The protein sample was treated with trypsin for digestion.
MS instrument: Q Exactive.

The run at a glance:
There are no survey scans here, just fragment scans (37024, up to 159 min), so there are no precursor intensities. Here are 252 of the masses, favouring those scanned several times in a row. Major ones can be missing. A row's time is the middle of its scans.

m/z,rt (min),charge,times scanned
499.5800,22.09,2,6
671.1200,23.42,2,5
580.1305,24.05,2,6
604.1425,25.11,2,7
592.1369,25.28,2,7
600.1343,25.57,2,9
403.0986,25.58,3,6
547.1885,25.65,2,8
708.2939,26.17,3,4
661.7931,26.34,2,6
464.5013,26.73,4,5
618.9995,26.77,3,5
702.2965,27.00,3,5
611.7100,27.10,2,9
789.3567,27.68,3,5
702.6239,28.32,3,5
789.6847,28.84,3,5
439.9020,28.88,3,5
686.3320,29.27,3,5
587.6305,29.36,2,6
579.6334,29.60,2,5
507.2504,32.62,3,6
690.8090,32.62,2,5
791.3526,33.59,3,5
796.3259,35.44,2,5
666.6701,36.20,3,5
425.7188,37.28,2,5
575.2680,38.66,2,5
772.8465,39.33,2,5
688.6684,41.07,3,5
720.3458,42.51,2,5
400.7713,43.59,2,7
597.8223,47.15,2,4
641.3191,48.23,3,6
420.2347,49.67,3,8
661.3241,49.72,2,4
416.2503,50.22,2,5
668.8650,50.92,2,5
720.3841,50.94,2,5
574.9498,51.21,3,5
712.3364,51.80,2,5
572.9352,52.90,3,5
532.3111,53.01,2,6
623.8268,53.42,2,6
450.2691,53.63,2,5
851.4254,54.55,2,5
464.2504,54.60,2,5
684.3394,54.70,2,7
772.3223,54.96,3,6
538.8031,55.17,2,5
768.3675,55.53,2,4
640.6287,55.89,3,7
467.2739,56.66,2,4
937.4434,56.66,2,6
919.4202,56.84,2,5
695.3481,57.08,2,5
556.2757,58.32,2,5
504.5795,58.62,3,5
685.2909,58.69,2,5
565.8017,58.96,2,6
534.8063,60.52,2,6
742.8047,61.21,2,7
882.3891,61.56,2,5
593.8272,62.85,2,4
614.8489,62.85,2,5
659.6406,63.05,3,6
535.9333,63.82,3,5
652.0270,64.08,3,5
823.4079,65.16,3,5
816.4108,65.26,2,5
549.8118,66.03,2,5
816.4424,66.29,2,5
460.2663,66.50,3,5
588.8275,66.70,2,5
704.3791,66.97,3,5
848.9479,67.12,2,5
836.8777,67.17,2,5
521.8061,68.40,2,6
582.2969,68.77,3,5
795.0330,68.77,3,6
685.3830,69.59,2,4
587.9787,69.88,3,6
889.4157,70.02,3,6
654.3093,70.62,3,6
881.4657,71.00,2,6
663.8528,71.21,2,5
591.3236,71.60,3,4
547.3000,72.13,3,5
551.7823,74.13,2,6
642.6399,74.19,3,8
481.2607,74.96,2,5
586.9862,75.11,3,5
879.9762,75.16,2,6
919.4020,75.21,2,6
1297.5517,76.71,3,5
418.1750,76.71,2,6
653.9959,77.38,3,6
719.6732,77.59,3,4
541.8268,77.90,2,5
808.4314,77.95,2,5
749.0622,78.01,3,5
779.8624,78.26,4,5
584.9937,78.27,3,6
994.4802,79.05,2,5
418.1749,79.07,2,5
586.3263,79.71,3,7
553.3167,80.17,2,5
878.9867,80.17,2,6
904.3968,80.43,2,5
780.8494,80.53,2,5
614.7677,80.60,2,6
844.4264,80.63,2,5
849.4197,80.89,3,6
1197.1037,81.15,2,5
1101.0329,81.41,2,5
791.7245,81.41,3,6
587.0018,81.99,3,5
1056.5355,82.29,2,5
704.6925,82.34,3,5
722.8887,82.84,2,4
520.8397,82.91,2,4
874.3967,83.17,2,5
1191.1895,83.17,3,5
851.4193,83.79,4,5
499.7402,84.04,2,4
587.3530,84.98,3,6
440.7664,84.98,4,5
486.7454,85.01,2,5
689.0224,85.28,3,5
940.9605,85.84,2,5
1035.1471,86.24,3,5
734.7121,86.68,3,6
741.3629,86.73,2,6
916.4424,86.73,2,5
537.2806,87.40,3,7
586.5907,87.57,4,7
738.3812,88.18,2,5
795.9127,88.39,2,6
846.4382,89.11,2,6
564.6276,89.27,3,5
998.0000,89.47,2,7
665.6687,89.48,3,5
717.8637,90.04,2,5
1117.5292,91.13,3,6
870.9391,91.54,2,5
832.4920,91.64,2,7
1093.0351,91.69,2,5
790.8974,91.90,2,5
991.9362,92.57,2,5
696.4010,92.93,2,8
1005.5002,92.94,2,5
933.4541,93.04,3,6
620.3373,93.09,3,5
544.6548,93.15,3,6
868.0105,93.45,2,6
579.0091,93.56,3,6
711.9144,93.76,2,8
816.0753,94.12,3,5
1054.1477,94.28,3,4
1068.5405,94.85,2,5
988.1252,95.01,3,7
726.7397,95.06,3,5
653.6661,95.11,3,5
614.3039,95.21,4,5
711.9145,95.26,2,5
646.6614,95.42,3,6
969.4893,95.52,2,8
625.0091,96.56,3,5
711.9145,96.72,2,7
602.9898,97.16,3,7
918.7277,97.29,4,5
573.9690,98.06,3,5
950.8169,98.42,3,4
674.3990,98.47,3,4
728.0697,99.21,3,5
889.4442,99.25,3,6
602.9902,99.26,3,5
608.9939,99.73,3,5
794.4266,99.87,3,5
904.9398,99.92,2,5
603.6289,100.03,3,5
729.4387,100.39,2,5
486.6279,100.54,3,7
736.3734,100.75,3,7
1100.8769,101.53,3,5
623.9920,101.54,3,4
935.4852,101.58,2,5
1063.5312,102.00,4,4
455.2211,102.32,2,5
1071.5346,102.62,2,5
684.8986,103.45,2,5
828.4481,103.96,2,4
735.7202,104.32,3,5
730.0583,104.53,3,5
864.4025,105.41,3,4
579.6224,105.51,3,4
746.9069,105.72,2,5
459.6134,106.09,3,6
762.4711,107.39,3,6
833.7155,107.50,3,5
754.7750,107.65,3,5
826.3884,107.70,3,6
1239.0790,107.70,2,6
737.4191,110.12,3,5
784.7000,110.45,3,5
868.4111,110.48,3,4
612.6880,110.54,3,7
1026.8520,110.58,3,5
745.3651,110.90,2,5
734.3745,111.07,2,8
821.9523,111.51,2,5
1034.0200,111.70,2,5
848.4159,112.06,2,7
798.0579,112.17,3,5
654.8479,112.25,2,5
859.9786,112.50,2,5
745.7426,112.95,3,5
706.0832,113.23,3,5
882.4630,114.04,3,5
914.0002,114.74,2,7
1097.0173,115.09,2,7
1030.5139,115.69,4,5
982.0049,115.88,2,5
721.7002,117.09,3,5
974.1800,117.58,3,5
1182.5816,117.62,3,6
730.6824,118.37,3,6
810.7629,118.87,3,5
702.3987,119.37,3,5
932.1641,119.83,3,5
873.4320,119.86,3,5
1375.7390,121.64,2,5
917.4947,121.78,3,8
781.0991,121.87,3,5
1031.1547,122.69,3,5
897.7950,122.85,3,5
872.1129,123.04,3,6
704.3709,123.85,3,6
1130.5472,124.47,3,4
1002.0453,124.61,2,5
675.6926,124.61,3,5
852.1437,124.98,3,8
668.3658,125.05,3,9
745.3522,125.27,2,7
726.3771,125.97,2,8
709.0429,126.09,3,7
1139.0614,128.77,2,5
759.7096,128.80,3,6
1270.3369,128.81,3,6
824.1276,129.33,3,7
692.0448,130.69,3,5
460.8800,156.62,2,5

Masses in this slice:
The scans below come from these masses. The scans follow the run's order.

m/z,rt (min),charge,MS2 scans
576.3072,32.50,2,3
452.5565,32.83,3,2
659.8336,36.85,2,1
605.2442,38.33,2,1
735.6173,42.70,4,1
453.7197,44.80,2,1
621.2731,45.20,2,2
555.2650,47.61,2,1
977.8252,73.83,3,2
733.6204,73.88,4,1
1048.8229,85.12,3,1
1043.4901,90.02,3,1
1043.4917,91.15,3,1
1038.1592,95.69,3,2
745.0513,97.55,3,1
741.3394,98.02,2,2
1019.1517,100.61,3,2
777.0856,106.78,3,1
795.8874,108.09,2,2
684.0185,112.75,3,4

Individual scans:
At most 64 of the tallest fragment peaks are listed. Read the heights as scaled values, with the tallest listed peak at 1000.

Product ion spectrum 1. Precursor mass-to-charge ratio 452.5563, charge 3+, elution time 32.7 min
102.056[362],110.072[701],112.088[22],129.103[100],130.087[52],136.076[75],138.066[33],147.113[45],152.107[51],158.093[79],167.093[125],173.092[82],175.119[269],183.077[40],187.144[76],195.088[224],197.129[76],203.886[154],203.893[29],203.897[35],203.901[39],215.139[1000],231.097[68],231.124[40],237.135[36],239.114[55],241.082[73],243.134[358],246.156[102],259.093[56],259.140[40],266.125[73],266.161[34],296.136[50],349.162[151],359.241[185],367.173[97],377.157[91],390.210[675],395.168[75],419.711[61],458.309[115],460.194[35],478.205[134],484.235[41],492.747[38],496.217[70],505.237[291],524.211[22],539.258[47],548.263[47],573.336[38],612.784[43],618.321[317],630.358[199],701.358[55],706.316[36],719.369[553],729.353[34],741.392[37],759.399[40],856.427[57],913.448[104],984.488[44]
Best match: LEEAGHTIDGGTR, almost certain, 99%
Assignments: {"102.056": "imm(E)", "110.072": "imm(H)", "112.088": "imm(R-NH3)", "158.093": "y1-NH3", "167.093": "int. GH-CO", "175.119": "y1", "195.088": "int. GH", "215.139": "a2", "231.097": "int. EE-CO", "239.114": "int. HT", "241.082": "int. EE-H2O", "243.134": "b2", "259.093": "int. EE", "259.140": "y2-NH3", "266.125": "int. AGH", "296.136": "int. GHT", "367.173": "int. AGHT", "390.210": "y4", "395.168": "int. EAGH", "419.711": "y8-H2O^2", "484.235": "y10-NH3^2", "492.747": "y10^2", "505.237": "y5", "548.263": "y11-H2O^2", "612.784": "y12-H2O^2", "618.321": "y6", "701.358": "y7-H2O", "719.369": "y7", "856.427": "y8", "913.448": "y9", "984.488": "y10"}

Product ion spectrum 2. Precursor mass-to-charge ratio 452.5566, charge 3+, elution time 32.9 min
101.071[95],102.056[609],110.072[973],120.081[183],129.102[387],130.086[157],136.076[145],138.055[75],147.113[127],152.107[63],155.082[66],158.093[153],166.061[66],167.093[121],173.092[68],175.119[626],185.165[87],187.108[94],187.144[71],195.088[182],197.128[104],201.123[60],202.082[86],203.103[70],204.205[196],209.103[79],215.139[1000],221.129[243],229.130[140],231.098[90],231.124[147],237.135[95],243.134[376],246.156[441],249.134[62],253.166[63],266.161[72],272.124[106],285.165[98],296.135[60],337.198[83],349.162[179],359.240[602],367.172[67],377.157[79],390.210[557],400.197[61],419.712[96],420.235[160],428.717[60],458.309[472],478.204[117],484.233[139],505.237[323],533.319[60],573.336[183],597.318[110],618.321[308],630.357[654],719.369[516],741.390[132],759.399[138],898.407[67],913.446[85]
The same precursor as scan 1 and at about the same time. Recurring here: that scan's b2, y1, y4, y5, y6, y7 and y9.
Best match: LEEAGHTIDGGTR, almost certain, 99%
Assignments: {"102.056": "imm(E)", "110.072": "imm(H)", "158.093": "y1-NH3", "175.119": "y1", "215.139": "a2", "243.134": "b2", "296.135": "int. GHT", "367.172": "int. AGHT", "390.210": "y4", "419.712": "y8-H2O^2", "428.717": "y8^2", "484.233": "y10-NH3^2", "505.237": "y5", "618.321": "y6", "719.369": "y7", "913.446": "y9"}

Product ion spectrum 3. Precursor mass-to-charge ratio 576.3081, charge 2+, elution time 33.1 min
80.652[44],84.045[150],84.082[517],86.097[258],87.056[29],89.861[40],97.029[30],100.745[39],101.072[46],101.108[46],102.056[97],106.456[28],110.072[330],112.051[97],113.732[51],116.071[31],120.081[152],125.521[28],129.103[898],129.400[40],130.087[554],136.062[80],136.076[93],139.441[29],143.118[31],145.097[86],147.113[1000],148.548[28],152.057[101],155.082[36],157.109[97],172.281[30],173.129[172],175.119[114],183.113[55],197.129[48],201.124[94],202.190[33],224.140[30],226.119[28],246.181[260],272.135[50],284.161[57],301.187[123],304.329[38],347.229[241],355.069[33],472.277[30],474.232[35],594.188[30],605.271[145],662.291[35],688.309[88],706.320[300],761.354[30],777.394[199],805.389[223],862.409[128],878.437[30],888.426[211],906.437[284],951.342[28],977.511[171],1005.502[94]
Best match: RDTTMTVTVK, almost certain, 99%
Assignments: {"84.082": "imm(K-NH3)", "101.108": "imm(K)", "129.103": "y1-H2O", "130.087": "y1-NH3", "147.113": "y1", "173.129": "int. TV-CO", "183.113": "int. TV-H2O", "201.124": "int. TV", "246.181": "y2", "272.135": "b2", "347.229": "y3", "474.232": "b4", "605.271": "b5", "688.309": "b6-H2O", "706.320": "b6", "777.394": "a7", "805.389": "b7", "878.437": "a8", "888.426": "b8-H2O", "906.437": "b8", "977.511": "a9", "1005.502": "b9"}

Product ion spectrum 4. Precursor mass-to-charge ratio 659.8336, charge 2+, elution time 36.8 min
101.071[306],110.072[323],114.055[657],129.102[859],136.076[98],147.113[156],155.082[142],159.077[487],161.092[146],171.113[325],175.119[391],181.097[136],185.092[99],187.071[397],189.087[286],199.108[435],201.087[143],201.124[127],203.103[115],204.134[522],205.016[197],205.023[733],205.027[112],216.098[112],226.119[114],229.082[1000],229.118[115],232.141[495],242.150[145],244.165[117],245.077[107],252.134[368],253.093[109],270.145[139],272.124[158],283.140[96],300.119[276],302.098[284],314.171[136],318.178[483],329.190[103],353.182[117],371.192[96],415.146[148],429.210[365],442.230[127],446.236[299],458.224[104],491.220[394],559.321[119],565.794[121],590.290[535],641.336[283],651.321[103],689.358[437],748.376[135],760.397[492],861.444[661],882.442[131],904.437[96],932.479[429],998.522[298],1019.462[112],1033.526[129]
Best match: TSPTATAVVSGDGR, almost certain, 99%
Assignments: {"161.092": "a2", "175.119": "y1", "189.087": "b2", "232.141": "y2", "252.134": "int. PTA-H2O", "270.145": "int. PTA", "371.192": "int. PTAT", "442.230": "int. PTATA", "458.224": "b5", "491.220": "y5", "565.794": "y12^2", "590.290": "y6", "651.321": "parent-NH3^2", "689.358": "y7", "760.397": "y8", "861.444": "y9", "932.479": "y10", "1033.526": "y11"}

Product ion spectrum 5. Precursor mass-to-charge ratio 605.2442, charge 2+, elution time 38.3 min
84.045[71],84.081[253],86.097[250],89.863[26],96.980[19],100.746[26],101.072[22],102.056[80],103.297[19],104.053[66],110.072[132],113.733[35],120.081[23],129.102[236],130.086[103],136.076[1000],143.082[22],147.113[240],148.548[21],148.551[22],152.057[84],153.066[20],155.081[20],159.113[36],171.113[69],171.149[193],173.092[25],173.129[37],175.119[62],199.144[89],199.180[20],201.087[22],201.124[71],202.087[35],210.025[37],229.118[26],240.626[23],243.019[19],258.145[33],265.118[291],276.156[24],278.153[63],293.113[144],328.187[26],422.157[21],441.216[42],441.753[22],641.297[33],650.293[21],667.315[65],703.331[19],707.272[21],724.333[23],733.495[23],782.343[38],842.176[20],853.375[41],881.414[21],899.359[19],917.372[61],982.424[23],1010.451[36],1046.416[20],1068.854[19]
Best match: YEEM(+15.99)AEYMK, almost certain, 99%
Assignments: {"84.045": "imm(E-H2O)", "84.081": "imm(K-NH3)", "102.056": "imm(E)", "104.053": "imm(M)", "129.102": "y1-H2O", "130.086": "y1-NH3", "136.076": "imm(Y)", "147.113": "y1", "173.092": "int. AE-CO", "201.087": "int. AE", "265.118": "a2", "278.153": "y2", "293.113": "b2", "422.157": "b3", "441.216": "y3", "641.297": "y5", "724.333": "y6-CH4SO", "853.375": "y7-CH4SO", "899.359": "y7-H2O", "917.372": "y7", "982.424": "y8-CH4SO", "1046.416": "y8"}

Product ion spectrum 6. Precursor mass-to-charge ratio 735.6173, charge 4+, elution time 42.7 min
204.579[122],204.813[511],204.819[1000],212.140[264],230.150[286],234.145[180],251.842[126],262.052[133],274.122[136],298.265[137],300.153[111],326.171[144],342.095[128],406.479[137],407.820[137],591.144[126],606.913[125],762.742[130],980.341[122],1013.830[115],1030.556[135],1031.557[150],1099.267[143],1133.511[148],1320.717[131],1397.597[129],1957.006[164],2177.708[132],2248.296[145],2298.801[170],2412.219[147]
Best match: unassigned

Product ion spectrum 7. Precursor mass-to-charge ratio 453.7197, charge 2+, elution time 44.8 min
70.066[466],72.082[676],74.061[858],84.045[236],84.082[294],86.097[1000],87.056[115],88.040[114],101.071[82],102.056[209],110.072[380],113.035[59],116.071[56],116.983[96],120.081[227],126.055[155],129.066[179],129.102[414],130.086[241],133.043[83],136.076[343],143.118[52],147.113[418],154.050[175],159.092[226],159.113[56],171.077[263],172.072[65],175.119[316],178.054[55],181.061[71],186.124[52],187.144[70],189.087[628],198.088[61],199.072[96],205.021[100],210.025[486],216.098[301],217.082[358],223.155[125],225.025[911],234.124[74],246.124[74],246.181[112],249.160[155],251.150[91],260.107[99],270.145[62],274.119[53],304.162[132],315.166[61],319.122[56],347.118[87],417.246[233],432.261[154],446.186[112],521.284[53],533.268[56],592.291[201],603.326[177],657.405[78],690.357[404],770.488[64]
Best match: SESWIER, more likely than not, 80%; something unlisted, less likely, 20%
Assignments: {"84.045": "imm(E-H2O)", "86.097": "imm(L/I)", "102.056": "imm(E)", "159.092": "imm(W)", "175.119": "y1", "189.087": "a2", "199.072": "b2-H2O", "217.082": "b2", "304.162": "y2", "417.246": "y3", "603.326": "y4", "690.357": "y5"}

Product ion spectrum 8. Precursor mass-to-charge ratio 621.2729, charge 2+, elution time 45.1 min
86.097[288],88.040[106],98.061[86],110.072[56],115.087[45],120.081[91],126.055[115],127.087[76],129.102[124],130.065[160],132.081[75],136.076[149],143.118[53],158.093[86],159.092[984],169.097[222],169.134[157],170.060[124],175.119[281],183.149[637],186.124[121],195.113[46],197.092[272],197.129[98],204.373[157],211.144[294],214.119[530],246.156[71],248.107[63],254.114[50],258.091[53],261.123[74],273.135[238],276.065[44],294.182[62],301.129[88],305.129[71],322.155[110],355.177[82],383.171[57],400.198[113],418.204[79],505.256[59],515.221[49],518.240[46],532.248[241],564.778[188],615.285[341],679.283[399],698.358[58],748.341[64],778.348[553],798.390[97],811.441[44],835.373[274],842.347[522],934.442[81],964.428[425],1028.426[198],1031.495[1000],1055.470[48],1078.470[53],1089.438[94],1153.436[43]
Best match: VNWYM(+15.99)NNER, almost certain, 99%
Assignments: {"136.076": "imm(Y)", "158.093": "y1-NH3", "159.092": "imm(W)", "175.119": "y1", "186.124": "a2", "197.092": "b2-NH3", "214.119": "b2", "383.171": "b3-NH3", "400.198": "b3", "418.204": "y3", "515.221": "y4-NH3", "532.248": "y4", "615.285": "y5-CH4SO", "679.283": "y5", "778.348": "y6-CH4SO", "842.347": "y6", "964.428": "y7-CH4SO", "1028.426": "y7", "1078.470": "y8-CH4SO"}

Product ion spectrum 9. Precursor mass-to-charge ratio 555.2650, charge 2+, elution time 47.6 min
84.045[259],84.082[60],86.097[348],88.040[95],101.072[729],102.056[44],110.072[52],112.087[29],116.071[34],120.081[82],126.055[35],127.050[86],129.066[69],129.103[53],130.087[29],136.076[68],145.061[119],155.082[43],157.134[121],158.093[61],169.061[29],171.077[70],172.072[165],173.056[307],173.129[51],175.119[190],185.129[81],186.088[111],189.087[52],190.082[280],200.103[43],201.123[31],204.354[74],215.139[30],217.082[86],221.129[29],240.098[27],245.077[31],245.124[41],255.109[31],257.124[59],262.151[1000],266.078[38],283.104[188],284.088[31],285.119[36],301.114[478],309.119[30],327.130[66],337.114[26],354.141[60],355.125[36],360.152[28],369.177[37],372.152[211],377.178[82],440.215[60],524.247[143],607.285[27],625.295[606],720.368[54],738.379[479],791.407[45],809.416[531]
Best match: DGQALTFDSR, almost certain, 99%
Assignments: {"84.045": "imm(Q-NH3)", "86.097": "imm(L/I)", "88.040": "a1", "101.072": "imm(Q)", "112.087": "imm(R-NH3)", "120.081": "imm(F)", "145.061": "a2", "157.134": "int. AL-CO", "158.093": "y1-NH3", "173.056": "b2", "175.119": "y1", "185.129": "int. AL", "186.088": "int. GQ", "200.103": "int. QA", "215.139": "int. LT", "245.124": "y2-NH3", "257.124": "int. GQA", "262.151": "y2", "283.104": "b3-H2O", "284.088": "b3-NH3", "301.114": "b3", "354.141": "b4-H2O", "355.125": "b4-NH3", "360.152": "y3-NH3", "372.152": "b4", "377.178": "y3", "524.247": "y4", "607.285": "y5-H2O", "625.295": "y5", "720.368": "y6-H2O", "738.379": "y6", "791.407": "y7-H2O", "809.416": "y7"}

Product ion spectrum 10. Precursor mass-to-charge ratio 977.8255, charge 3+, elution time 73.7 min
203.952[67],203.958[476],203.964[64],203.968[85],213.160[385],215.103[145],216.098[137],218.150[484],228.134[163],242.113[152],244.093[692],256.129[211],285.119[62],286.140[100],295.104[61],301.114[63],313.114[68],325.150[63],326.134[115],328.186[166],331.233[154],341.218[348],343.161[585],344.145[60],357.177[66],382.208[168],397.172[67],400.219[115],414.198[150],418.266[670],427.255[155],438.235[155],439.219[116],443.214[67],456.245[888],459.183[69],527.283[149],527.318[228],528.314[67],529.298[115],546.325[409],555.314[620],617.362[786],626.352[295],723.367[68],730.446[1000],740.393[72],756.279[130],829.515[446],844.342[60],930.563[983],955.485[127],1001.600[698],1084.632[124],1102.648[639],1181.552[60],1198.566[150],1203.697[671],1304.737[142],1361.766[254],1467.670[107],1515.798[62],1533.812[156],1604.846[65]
Best match: LVQDVANNTNEEAGDGTTTATVLAQSIAK, almost certain, 99%
Assignments: {"213.160": "b2", "215.103": "int. DV", "216.098": "int. NT", "218.150": "y2", "228.134": "int. VQ", "244.093": "int. QD", "286.140": "int. DVA", "301.114": "int. AGDG", "331.233": "y3", "341.218": "b3", "343.161": "int. VQD", "400.219": "int. LAQS", "414.198": "int. QDVA", "418.266": "y4", "438.235": "b4-H2O", "439.219": "b4-NH3", "456.245": "b4", "459.183": "int. NTNE", "527.318": "a5", "528.314": "y5-H2O", "529.298": "y5-NH3", "546.325": "y5", "555.314": "b5", "617.362": "y6", "626.352": "b6", "723.367": "b7-NH3", "730.446": "y7", "740.393": "b7", "829.515": "y8", "930.563": "y9", "955.485": "b9", "1001.600": "y10", "1084.632": "y11-H2O", "1102.648": "y11", "1181.552": "b11-NH3", "1198.566": "b11", "1203.697": "y12", "1304.737": "y13", "1361.766": "y14", "1515.798": "y16-H2O", "1533.812": "y16", "1604.846": "y17"}

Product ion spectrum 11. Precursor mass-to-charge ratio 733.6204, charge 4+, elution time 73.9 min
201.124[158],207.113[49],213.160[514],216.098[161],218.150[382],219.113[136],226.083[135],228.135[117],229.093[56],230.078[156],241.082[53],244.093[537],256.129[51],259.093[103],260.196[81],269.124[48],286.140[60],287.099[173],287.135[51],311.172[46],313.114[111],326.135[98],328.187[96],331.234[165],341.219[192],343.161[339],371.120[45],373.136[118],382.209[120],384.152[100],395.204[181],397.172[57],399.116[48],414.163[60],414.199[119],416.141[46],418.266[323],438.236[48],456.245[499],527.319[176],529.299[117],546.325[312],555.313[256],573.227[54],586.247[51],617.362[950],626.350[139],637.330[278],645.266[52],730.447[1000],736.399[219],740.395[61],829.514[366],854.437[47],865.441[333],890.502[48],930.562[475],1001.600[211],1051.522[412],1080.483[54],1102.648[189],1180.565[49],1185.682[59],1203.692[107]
Same neutral mass as scan 10, in a different charge state and at about the same time. The peaks in common include that scan's y5, y6, y7, y8, y9, y10, y11 and y12.
Best match: LVQDVANNTNEEAGDGTTTATVLAQSIAK, almost certain, 99%
Assignments: {"201.124": "y2-NH3", "213.160": "b2", "216.098": "int. NT", "218.150": "y2", "228.135": "int. VQ", "229.093": "int. NN", "230.078": "int. GDG", "241.082": "int. EE-H2O", "244.093": "int. QD", "259.093": "int. EE", "269.124": "int. AQS-H2O", "286.140": "int. DVA", "287.135": "int. AQS", "331.234": "y3", "341.219": "b3", "343.161": "int. VQD", "373.136": "int. NEE", "414.199": "int. QDVA", "418.266": "y4", "438.236": "b4-H2O", "456.245": "b4", "527.319": "a5", "529.299": "y5-NH3", "546.325": "y5", "555.313": "b5", "617.362": "y6", "626.350": "b6", "730.447": "y7", "740.395": "b7", "829.514": "y8", "854.437": "b8", "930.562": "y9", "1001.600": "y10", "1051.522": "b10-H2O", "1102.648": "y11", "1180.565": "b11-H2O", "1185.682": "y12-H2O", "1203.692": "y12"}

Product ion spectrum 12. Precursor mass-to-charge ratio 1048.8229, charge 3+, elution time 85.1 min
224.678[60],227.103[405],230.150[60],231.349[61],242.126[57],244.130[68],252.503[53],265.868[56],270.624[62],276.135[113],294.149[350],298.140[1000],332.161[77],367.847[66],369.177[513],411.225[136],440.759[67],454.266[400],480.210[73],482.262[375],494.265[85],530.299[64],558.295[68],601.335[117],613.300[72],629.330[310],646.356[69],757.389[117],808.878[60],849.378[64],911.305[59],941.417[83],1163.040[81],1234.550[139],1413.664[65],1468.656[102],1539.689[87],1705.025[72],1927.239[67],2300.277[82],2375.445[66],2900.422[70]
Best match: APEALFQPSFLGM(+15.99)EAAGIHETC(+57.02)YNSIM(+15.99)K, highly likely, 90%
Assignments: {"227.103": "int. PE", "230.150": "y2-CH4SO", "276.135": "y2-H2O", "294.149": "y2", "298.140": "b3", "332.161": "int. PSF", "369.177": "b4", "411.225": "int. PEAL", "454.266": "a5", "482.262": "b5", "494.265": "y4", "558.295": "int. PEALF", "601.335": "a6", "629.330": "b6", "757.389": "b7", "1234.550": "y10-CH4SO", "1468.656": "y12", "1539.689": "y13"}

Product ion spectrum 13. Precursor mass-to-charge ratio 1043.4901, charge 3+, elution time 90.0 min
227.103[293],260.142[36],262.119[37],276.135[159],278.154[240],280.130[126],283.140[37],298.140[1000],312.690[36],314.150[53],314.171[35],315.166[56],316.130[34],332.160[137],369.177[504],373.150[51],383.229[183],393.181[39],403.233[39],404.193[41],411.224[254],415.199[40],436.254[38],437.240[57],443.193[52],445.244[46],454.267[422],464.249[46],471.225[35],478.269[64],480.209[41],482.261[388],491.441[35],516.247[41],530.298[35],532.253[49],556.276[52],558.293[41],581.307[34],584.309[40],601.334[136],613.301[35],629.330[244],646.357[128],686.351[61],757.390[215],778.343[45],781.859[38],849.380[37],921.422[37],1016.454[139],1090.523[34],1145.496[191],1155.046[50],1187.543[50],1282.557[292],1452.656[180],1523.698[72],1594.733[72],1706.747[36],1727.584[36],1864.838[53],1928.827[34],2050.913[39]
Compared with scan 12, this peptide measures about 16.00 Da lighter. The peaks in common include that scan's b3, b4, b5, b6 and b7. Moved by the same mass: scan 12's y2 to 278.154, y4 to 478.269, y12 to 1452.656, y13 to 1523.698.
Best match: APEALFQPSFLGM(+15.99)EAAGIHETC(+57.02)YNSIMK, almost certain, 99%
Assignments: {"227.103": "int. PE", "260.142": "y2-H2O", "276.135": "int. FQ", "278.154": "y2", "280.130": "b3-H2O", "298.140": "b3", "314.150": "int. PSF-H2O", "314.171": "int. EAL", "315.166": "int. NSI", "332.160": "int. PSF", "369.177": "b4", "411.224": "int. PEAL", "445.244": "int. PSFL", "454.267": "a5", "464.249": "b5-H2O", "478.269": "y4", "482.261": "b5", "558.293": "int. PEALF", "601.334": "a6", "629.330": "b6", "686.351": "int. PEALFQ", "757.390": "b7", "1016.454": "y8", "1145.496": "y9", "1187.543": "b22^2", "1282.557": "y10", "1452.656": "y12", "1523.698": "y13", "1594.733": "y14", "1706.747": "y15-NH3"}

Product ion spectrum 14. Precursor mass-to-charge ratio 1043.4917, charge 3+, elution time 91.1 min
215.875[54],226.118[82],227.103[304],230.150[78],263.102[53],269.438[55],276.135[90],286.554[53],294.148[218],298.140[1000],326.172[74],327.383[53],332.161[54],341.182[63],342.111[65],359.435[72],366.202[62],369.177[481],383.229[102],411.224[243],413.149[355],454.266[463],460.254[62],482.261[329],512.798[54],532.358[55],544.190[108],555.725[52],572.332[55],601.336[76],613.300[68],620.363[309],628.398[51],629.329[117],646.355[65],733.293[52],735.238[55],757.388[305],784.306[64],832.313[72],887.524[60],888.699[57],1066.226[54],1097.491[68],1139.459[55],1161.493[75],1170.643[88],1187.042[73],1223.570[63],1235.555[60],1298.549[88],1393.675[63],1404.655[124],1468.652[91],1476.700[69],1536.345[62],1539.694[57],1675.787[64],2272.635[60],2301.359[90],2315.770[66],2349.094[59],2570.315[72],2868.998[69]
Same precursor as scan 13. A modification may sit on another residue here, which would move the fragments between the two sites. The peaks in common include scan 13's b3, b4, b5, b6 and b7.
Best match: APEALFQPSFLGMEAAGIHETC(+57.02)YNSIM(+15.99)K, highly likely, 90%
Assignments: {"230.150": "y2-CH4SO", "294.148": "y2", "298.140": "b3", "332.161": "int. PSF", "341.182": "a4", "369.177": "b4", "411.224": "int. PEAL", "454.266": "a5", "460.254": "int. ALFQ", "482.261": "b5", "601.336": "a6", "629.329": "b6", "757.388": "b7", "1097.491": "y9-CH4SO", "1161.493": "y9", "1298.549": "y10", "1404.655": "y12-CH4SO", "1468.652": "y12", "1539.694": "y13"}

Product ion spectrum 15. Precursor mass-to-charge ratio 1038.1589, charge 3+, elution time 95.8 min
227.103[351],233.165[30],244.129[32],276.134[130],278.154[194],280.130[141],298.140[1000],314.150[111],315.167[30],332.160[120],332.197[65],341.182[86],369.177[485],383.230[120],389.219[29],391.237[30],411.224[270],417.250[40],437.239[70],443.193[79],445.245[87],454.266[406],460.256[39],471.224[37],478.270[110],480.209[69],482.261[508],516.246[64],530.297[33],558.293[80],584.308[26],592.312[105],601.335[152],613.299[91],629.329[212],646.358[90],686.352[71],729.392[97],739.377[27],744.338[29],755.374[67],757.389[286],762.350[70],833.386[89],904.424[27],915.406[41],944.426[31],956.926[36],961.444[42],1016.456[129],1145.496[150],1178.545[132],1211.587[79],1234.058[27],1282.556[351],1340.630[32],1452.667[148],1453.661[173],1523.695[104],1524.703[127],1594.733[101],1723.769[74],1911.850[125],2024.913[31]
Compared with scan 13, the neutral mass is about 15.99 Da lighter. The peaks in common include that scan's y2, y4, y8, y9, y10, y12, y13 and y14.
Best match: APEALFQPSFLGMEAAGIHETC(+57.02)YNSIMK, almost certain, 99%
Assignments: {"227.103": "int. PE", "276.134": "int. FQ", "278.154": "y2", "280.130": "b3-H2O", "298.140": "b3", "314.150": "int. PSF-H2O", "315.167": "int. NSI", "332.160": "int. PSF", "332.197": "int. ALF", "341.182": "a4", "369.177": "b4", "389.219": "int. LFQ", "391.237": "y3", "411.224": "int. PEAL", "445.245": "int. PSFL", "454.266": "a5", "460.256": "y4-H2O", "478.270": "y4", "482.261": "b5", "558.293": "int. PEALF", "592.312": "y5", "601.335": "a6", "629.329": "b6", "686.352": "int. PEALFQ", "729.392": "a7", "739.377": "b7-H2O", "755.374": "y6", "757.389": "b7", "762.350": "y13^2", "915.406": "y7", "1016.456": "y8", "1145.496": "y9", "1178.545": "y21^2", "1234.058": "y22-NH3^2", "1282.556": "y10", "1452.667": "y12", "1453.661": "y12 13C", "1523.695": "y13", "1524.703": "y13 13C", "1594.733": "y14", "1723.769": "y15", "1911.850": "y17", "2024.913": "y18"}

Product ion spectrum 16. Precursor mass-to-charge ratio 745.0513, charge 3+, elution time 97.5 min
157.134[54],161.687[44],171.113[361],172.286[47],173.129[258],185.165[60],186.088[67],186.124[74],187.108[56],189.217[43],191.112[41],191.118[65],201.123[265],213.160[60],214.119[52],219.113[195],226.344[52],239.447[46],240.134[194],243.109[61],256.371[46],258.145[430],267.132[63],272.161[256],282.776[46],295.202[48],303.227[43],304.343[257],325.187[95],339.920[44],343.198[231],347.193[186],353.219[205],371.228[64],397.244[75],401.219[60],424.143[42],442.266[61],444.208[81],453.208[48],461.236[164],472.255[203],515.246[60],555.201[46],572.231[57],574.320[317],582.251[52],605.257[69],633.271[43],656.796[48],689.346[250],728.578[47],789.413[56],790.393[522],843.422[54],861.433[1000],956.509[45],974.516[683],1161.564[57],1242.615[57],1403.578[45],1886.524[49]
Best match: AVSLAFAEEGANVLATDINAEK, almost certain, 99%
Assignments: {"171.113": "b2", "173.129": "int. SL-CO", "185.165": "int. VL-CO", "186.088": "int. AN", "186.124": "int. NV-CO", "187.108": "int. VS", "191.118": "int. AF-CO", "201.123": "int. SL", "213.160": "int. VL", "214.119": "int. NV", "219.113": "int. AF", "240.134": "b3-H2O", "243.109": "int. GAN", "258.145": "b3", "272.161": "int. SLA", "347.193": "y3", "353.219": "b4-H2O", "371.228": "b4", "442.266": "b5", "444.208": "y4-NH3", "461.236": "y4", "574.320": "y5", "689.346": "y6", "789.413": "b8", "790.393": "y7", "843.422": "y8-H2O", "861.433": "y8", "956.509": "y9-H2O", "974.516": "y9"}

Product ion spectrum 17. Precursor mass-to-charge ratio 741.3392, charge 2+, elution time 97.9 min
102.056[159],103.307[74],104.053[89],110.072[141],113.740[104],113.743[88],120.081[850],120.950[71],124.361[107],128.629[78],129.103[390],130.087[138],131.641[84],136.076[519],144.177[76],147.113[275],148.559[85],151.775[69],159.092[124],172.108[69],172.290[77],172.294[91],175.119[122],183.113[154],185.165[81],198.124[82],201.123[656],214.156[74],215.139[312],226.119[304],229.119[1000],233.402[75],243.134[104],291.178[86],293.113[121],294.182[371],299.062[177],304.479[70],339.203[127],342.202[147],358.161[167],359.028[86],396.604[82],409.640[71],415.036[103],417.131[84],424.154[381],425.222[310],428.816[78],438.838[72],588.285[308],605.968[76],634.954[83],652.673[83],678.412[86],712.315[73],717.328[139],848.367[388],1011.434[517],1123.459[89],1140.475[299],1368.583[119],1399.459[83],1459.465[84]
Best match: IDLEYMEYMFK, almost certain, 99%
Assignments: {"102.056": "imm(E)", "104.053": "imm(M)", "120.081": "imm(F)", "129.103": "y1-H2O", "130.087": "y1-NH3", "136.076": "imm(Y)", "147.113": "y1", "201.123": "a2", "215.139": "int. LE-CO", "229.119": "b2", "243.134": "int. LE", "293.113": "int. EY", "294.182": "y2", "342.202": "b3", "358.161": "int. DLE", "424.154": "int. EYM", "425.222": "y3", "588.285": "y4", "717.328": "y5", "848.367": "y6", "1011.434": "y7", "1140.475": "y8", "1368.583": "y10"}

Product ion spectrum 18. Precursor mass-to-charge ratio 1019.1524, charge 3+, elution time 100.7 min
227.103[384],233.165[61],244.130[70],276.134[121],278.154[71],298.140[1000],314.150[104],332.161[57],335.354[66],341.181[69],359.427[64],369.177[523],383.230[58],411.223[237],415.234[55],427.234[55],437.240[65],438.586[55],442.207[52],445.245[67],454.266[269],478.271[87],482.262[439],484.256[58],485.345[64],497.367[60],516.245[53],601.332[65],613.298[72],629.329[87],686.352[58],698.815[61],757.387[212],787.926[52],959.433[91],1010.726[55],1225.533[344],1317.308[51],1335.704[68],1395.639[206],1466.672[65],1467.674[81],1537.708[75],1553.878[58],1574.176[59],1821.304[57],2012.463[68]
Relative to scan 15, the neutral mass is about 57.02 Da lighter. Recurring here: scan 15's b3, b4, b5, b6, b7, y2 and y4. Moved by the same mass: that scan's y8 to 959.433, y10 to 1225.533, y12 to 1395.639, y13 to 1466.672, y14 to 1537.708.
Best match: APEALFQPSFLGMEAAGIHETCYNSIMK, highly likely, 90%
Assignments: {"227.103": "int. PE", "276.134": "int. FQ", "278.154": "y2", "298.140": "b3", "314.150": "int. PSF-H2O", "332.161": "int. PSF", "341.181": "a4", "369.177": "b4", "411.223": "int. PEAL", "445.245": "int. PSFL", "454.266": "a5", "478.271": "y4", "482.262": "b5", "601.332": "a6", "629.329": "b6", "686.352": "int. PEALFQ", "757.387": "b7", "959.433": "y8", "1225.533": "y10", "1395.639": "y12", "1466.672": "y13", "1467.674": "y13 13C", "1537.708": "y14"}

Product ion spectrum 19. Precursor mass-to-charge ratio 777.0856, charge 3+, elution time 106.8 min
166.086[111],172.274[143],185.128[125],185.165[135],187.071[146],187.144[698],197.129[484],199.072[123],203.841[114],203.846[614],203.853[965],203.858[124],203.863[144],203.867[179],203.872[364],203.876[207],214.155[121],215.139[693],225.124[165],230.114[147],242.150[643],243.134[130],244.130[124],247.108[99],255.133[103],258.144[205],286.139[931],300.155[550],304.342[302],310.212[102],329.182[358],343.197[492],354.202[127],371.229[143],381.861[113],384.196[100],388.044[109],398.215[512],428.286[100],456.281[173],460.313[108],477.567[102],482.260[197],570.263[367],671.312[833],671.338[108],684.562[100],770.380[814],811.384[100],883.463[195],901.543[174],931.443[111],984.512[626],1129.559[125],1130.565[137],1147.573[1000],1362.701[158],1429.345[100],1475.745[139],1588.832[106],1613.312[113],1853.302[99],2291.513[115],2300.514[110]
Best match: VGELTLQINTLYTLVTGDHNK, almost certain, 99%
Assignments: {"244.130": "y2-NH3", "258.144": "a3", "286.139": "b3", "300.155": "int. GEL", "329.182": "int. INT", "343.197": "int. TLQ", "371.229": "int. LVTG", "398.215": "y3", "456.281": "int. LTLQ", "482.260": "b5-H2O", "570.263": "y5", "671.312": "y6", "770.380": "y7", "883.463": "y8", "984.512": "y9", "1129.559": "y10-H2O", "1130.565": "y10-H2O 13C", "1147.573": "y10", "1475.745": "y13", "1588.832": "y14"}

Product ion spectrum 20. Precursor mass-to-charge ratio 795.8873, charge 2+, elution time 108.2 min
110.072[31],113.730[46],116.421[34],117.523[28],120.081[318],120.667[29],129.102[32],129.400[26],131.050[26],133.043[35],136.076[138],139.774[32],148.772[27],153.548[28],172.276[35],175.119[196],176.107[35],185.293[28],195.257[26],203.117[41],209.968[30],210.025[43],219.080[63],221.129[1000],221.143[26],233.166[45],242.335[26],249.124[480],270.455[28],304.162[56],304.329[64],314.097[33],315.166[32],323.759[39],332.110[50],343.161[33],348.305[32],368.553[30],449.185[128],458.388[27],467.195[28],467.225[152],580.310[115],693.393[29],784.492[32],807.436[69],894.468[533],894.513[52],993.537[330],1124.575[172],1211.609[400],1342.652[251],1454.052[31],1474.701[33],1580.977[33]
Best match: TFMSMVSNLLYER, almost certain, 99%
Assignments: {"120.081": "imm(F)", "136.076": "imm(Y)", "175.119": "y1", "219.080": "int. MS", "221.129": "a2", "249.124": "b2", "304.162": "y2", "315.166": "int. SNL", "449.185": "b4-H2O", "467.195": "b4", "467.225": "y3", "580.310": "y4", "693.393": "y5", "807.436": "y6", "894.468": "y7", "993.537": "y8", "1124.575": "y9", "1211.609": "y10", "1342.652": "y11"}

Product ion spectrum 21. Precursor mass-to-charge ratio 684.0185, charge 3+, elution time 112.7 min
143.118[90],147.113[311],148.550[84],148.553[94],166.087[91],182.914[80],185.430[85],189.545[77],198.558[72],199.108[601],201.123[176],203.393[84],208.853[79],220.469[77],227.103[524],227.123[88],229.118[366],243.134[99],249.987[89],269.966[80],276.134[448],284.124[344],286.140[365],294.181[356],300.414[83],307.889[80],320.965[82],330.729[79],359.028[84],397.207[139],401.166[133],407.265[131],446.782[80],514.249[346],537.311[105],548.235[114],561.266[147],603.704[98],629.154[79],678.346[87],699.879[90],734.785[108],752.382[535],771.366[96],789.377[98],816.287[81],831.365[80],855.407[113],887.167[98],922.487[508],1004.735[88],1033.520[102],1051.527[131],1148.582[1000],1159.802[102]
Best match: IDIGDFQLPEGLTDELFK, almost certain, 99%
Assignments: {"147.113": "y1", "199.108": "int. PE-CO", "201.123": "a2", "227.103": "int. PE", "229.118": "b2", "243.134": "int. EL", "276.134": "int. FQ", "284.124": "int. PEG", "286.140": "int. DIG", "294.181": "y2", "397.207": "int. LPEG", "401.166": "int. DIGD", "407.265": "y3", "514.249": "b5", "678.346": "parent-NH3^3", "752.382": "y6", "771.366": "b7-H2O", "789.377": "b7", "922.487": "y8", "1033.520": "y9-H2O", "1051.527": "y9", "1148.582": "y10"}

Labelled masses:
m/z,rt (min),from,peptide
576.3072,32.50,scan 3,RDTTMTVTVK
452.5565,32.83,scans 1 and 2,LEEAGHTIDGGTR
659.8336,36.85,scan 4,TSPTATAVVSGDGR
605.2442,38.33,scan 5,YEEM(+15.99)AEYMK
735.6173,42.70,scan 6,unknown
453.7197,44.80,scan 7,SESWIER (uncertain)
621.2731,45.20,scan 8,VNWYM(+15.99)NNER
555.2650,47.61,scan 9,DGQALTFDSR
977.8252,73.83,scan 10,LVQDVANNTNEEAGDGTTTATVLAQSIAK
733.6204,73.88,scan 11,LVQDVANNTNEEAGDGTTTATVLAQSIAK
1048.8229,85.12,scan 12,APEALFQPSFLGM(+15.99)EAAGIHETC(+57.02)YNSIM(+15.99)K
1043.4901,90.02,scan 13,APEALFQPSFLGM(+15.99)EAAGIHETC(+57.02)YNSIMK
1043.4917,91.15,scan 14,APEALFQPSFLGMEAAGIHETC(+57.02)YNSIM(+15.99)K
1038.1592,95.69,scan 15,APEALFQPSFLGMEAAGIHETC(+57.02)YNSIMK
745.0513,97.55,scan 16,AVSLAFAEEGANVLATDINAEK
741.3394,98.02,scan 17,IDLEYMEYMFK
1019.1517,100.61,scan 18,APEALFQPSFLGMEAAGIHETCYNSIMK
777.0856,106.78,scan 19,VGELTLQINTLYTLVTGDHNK
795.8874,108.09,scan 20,TFMSMVSNLLYER
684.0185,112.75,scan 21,IDIGDFQLPEGLTDELFK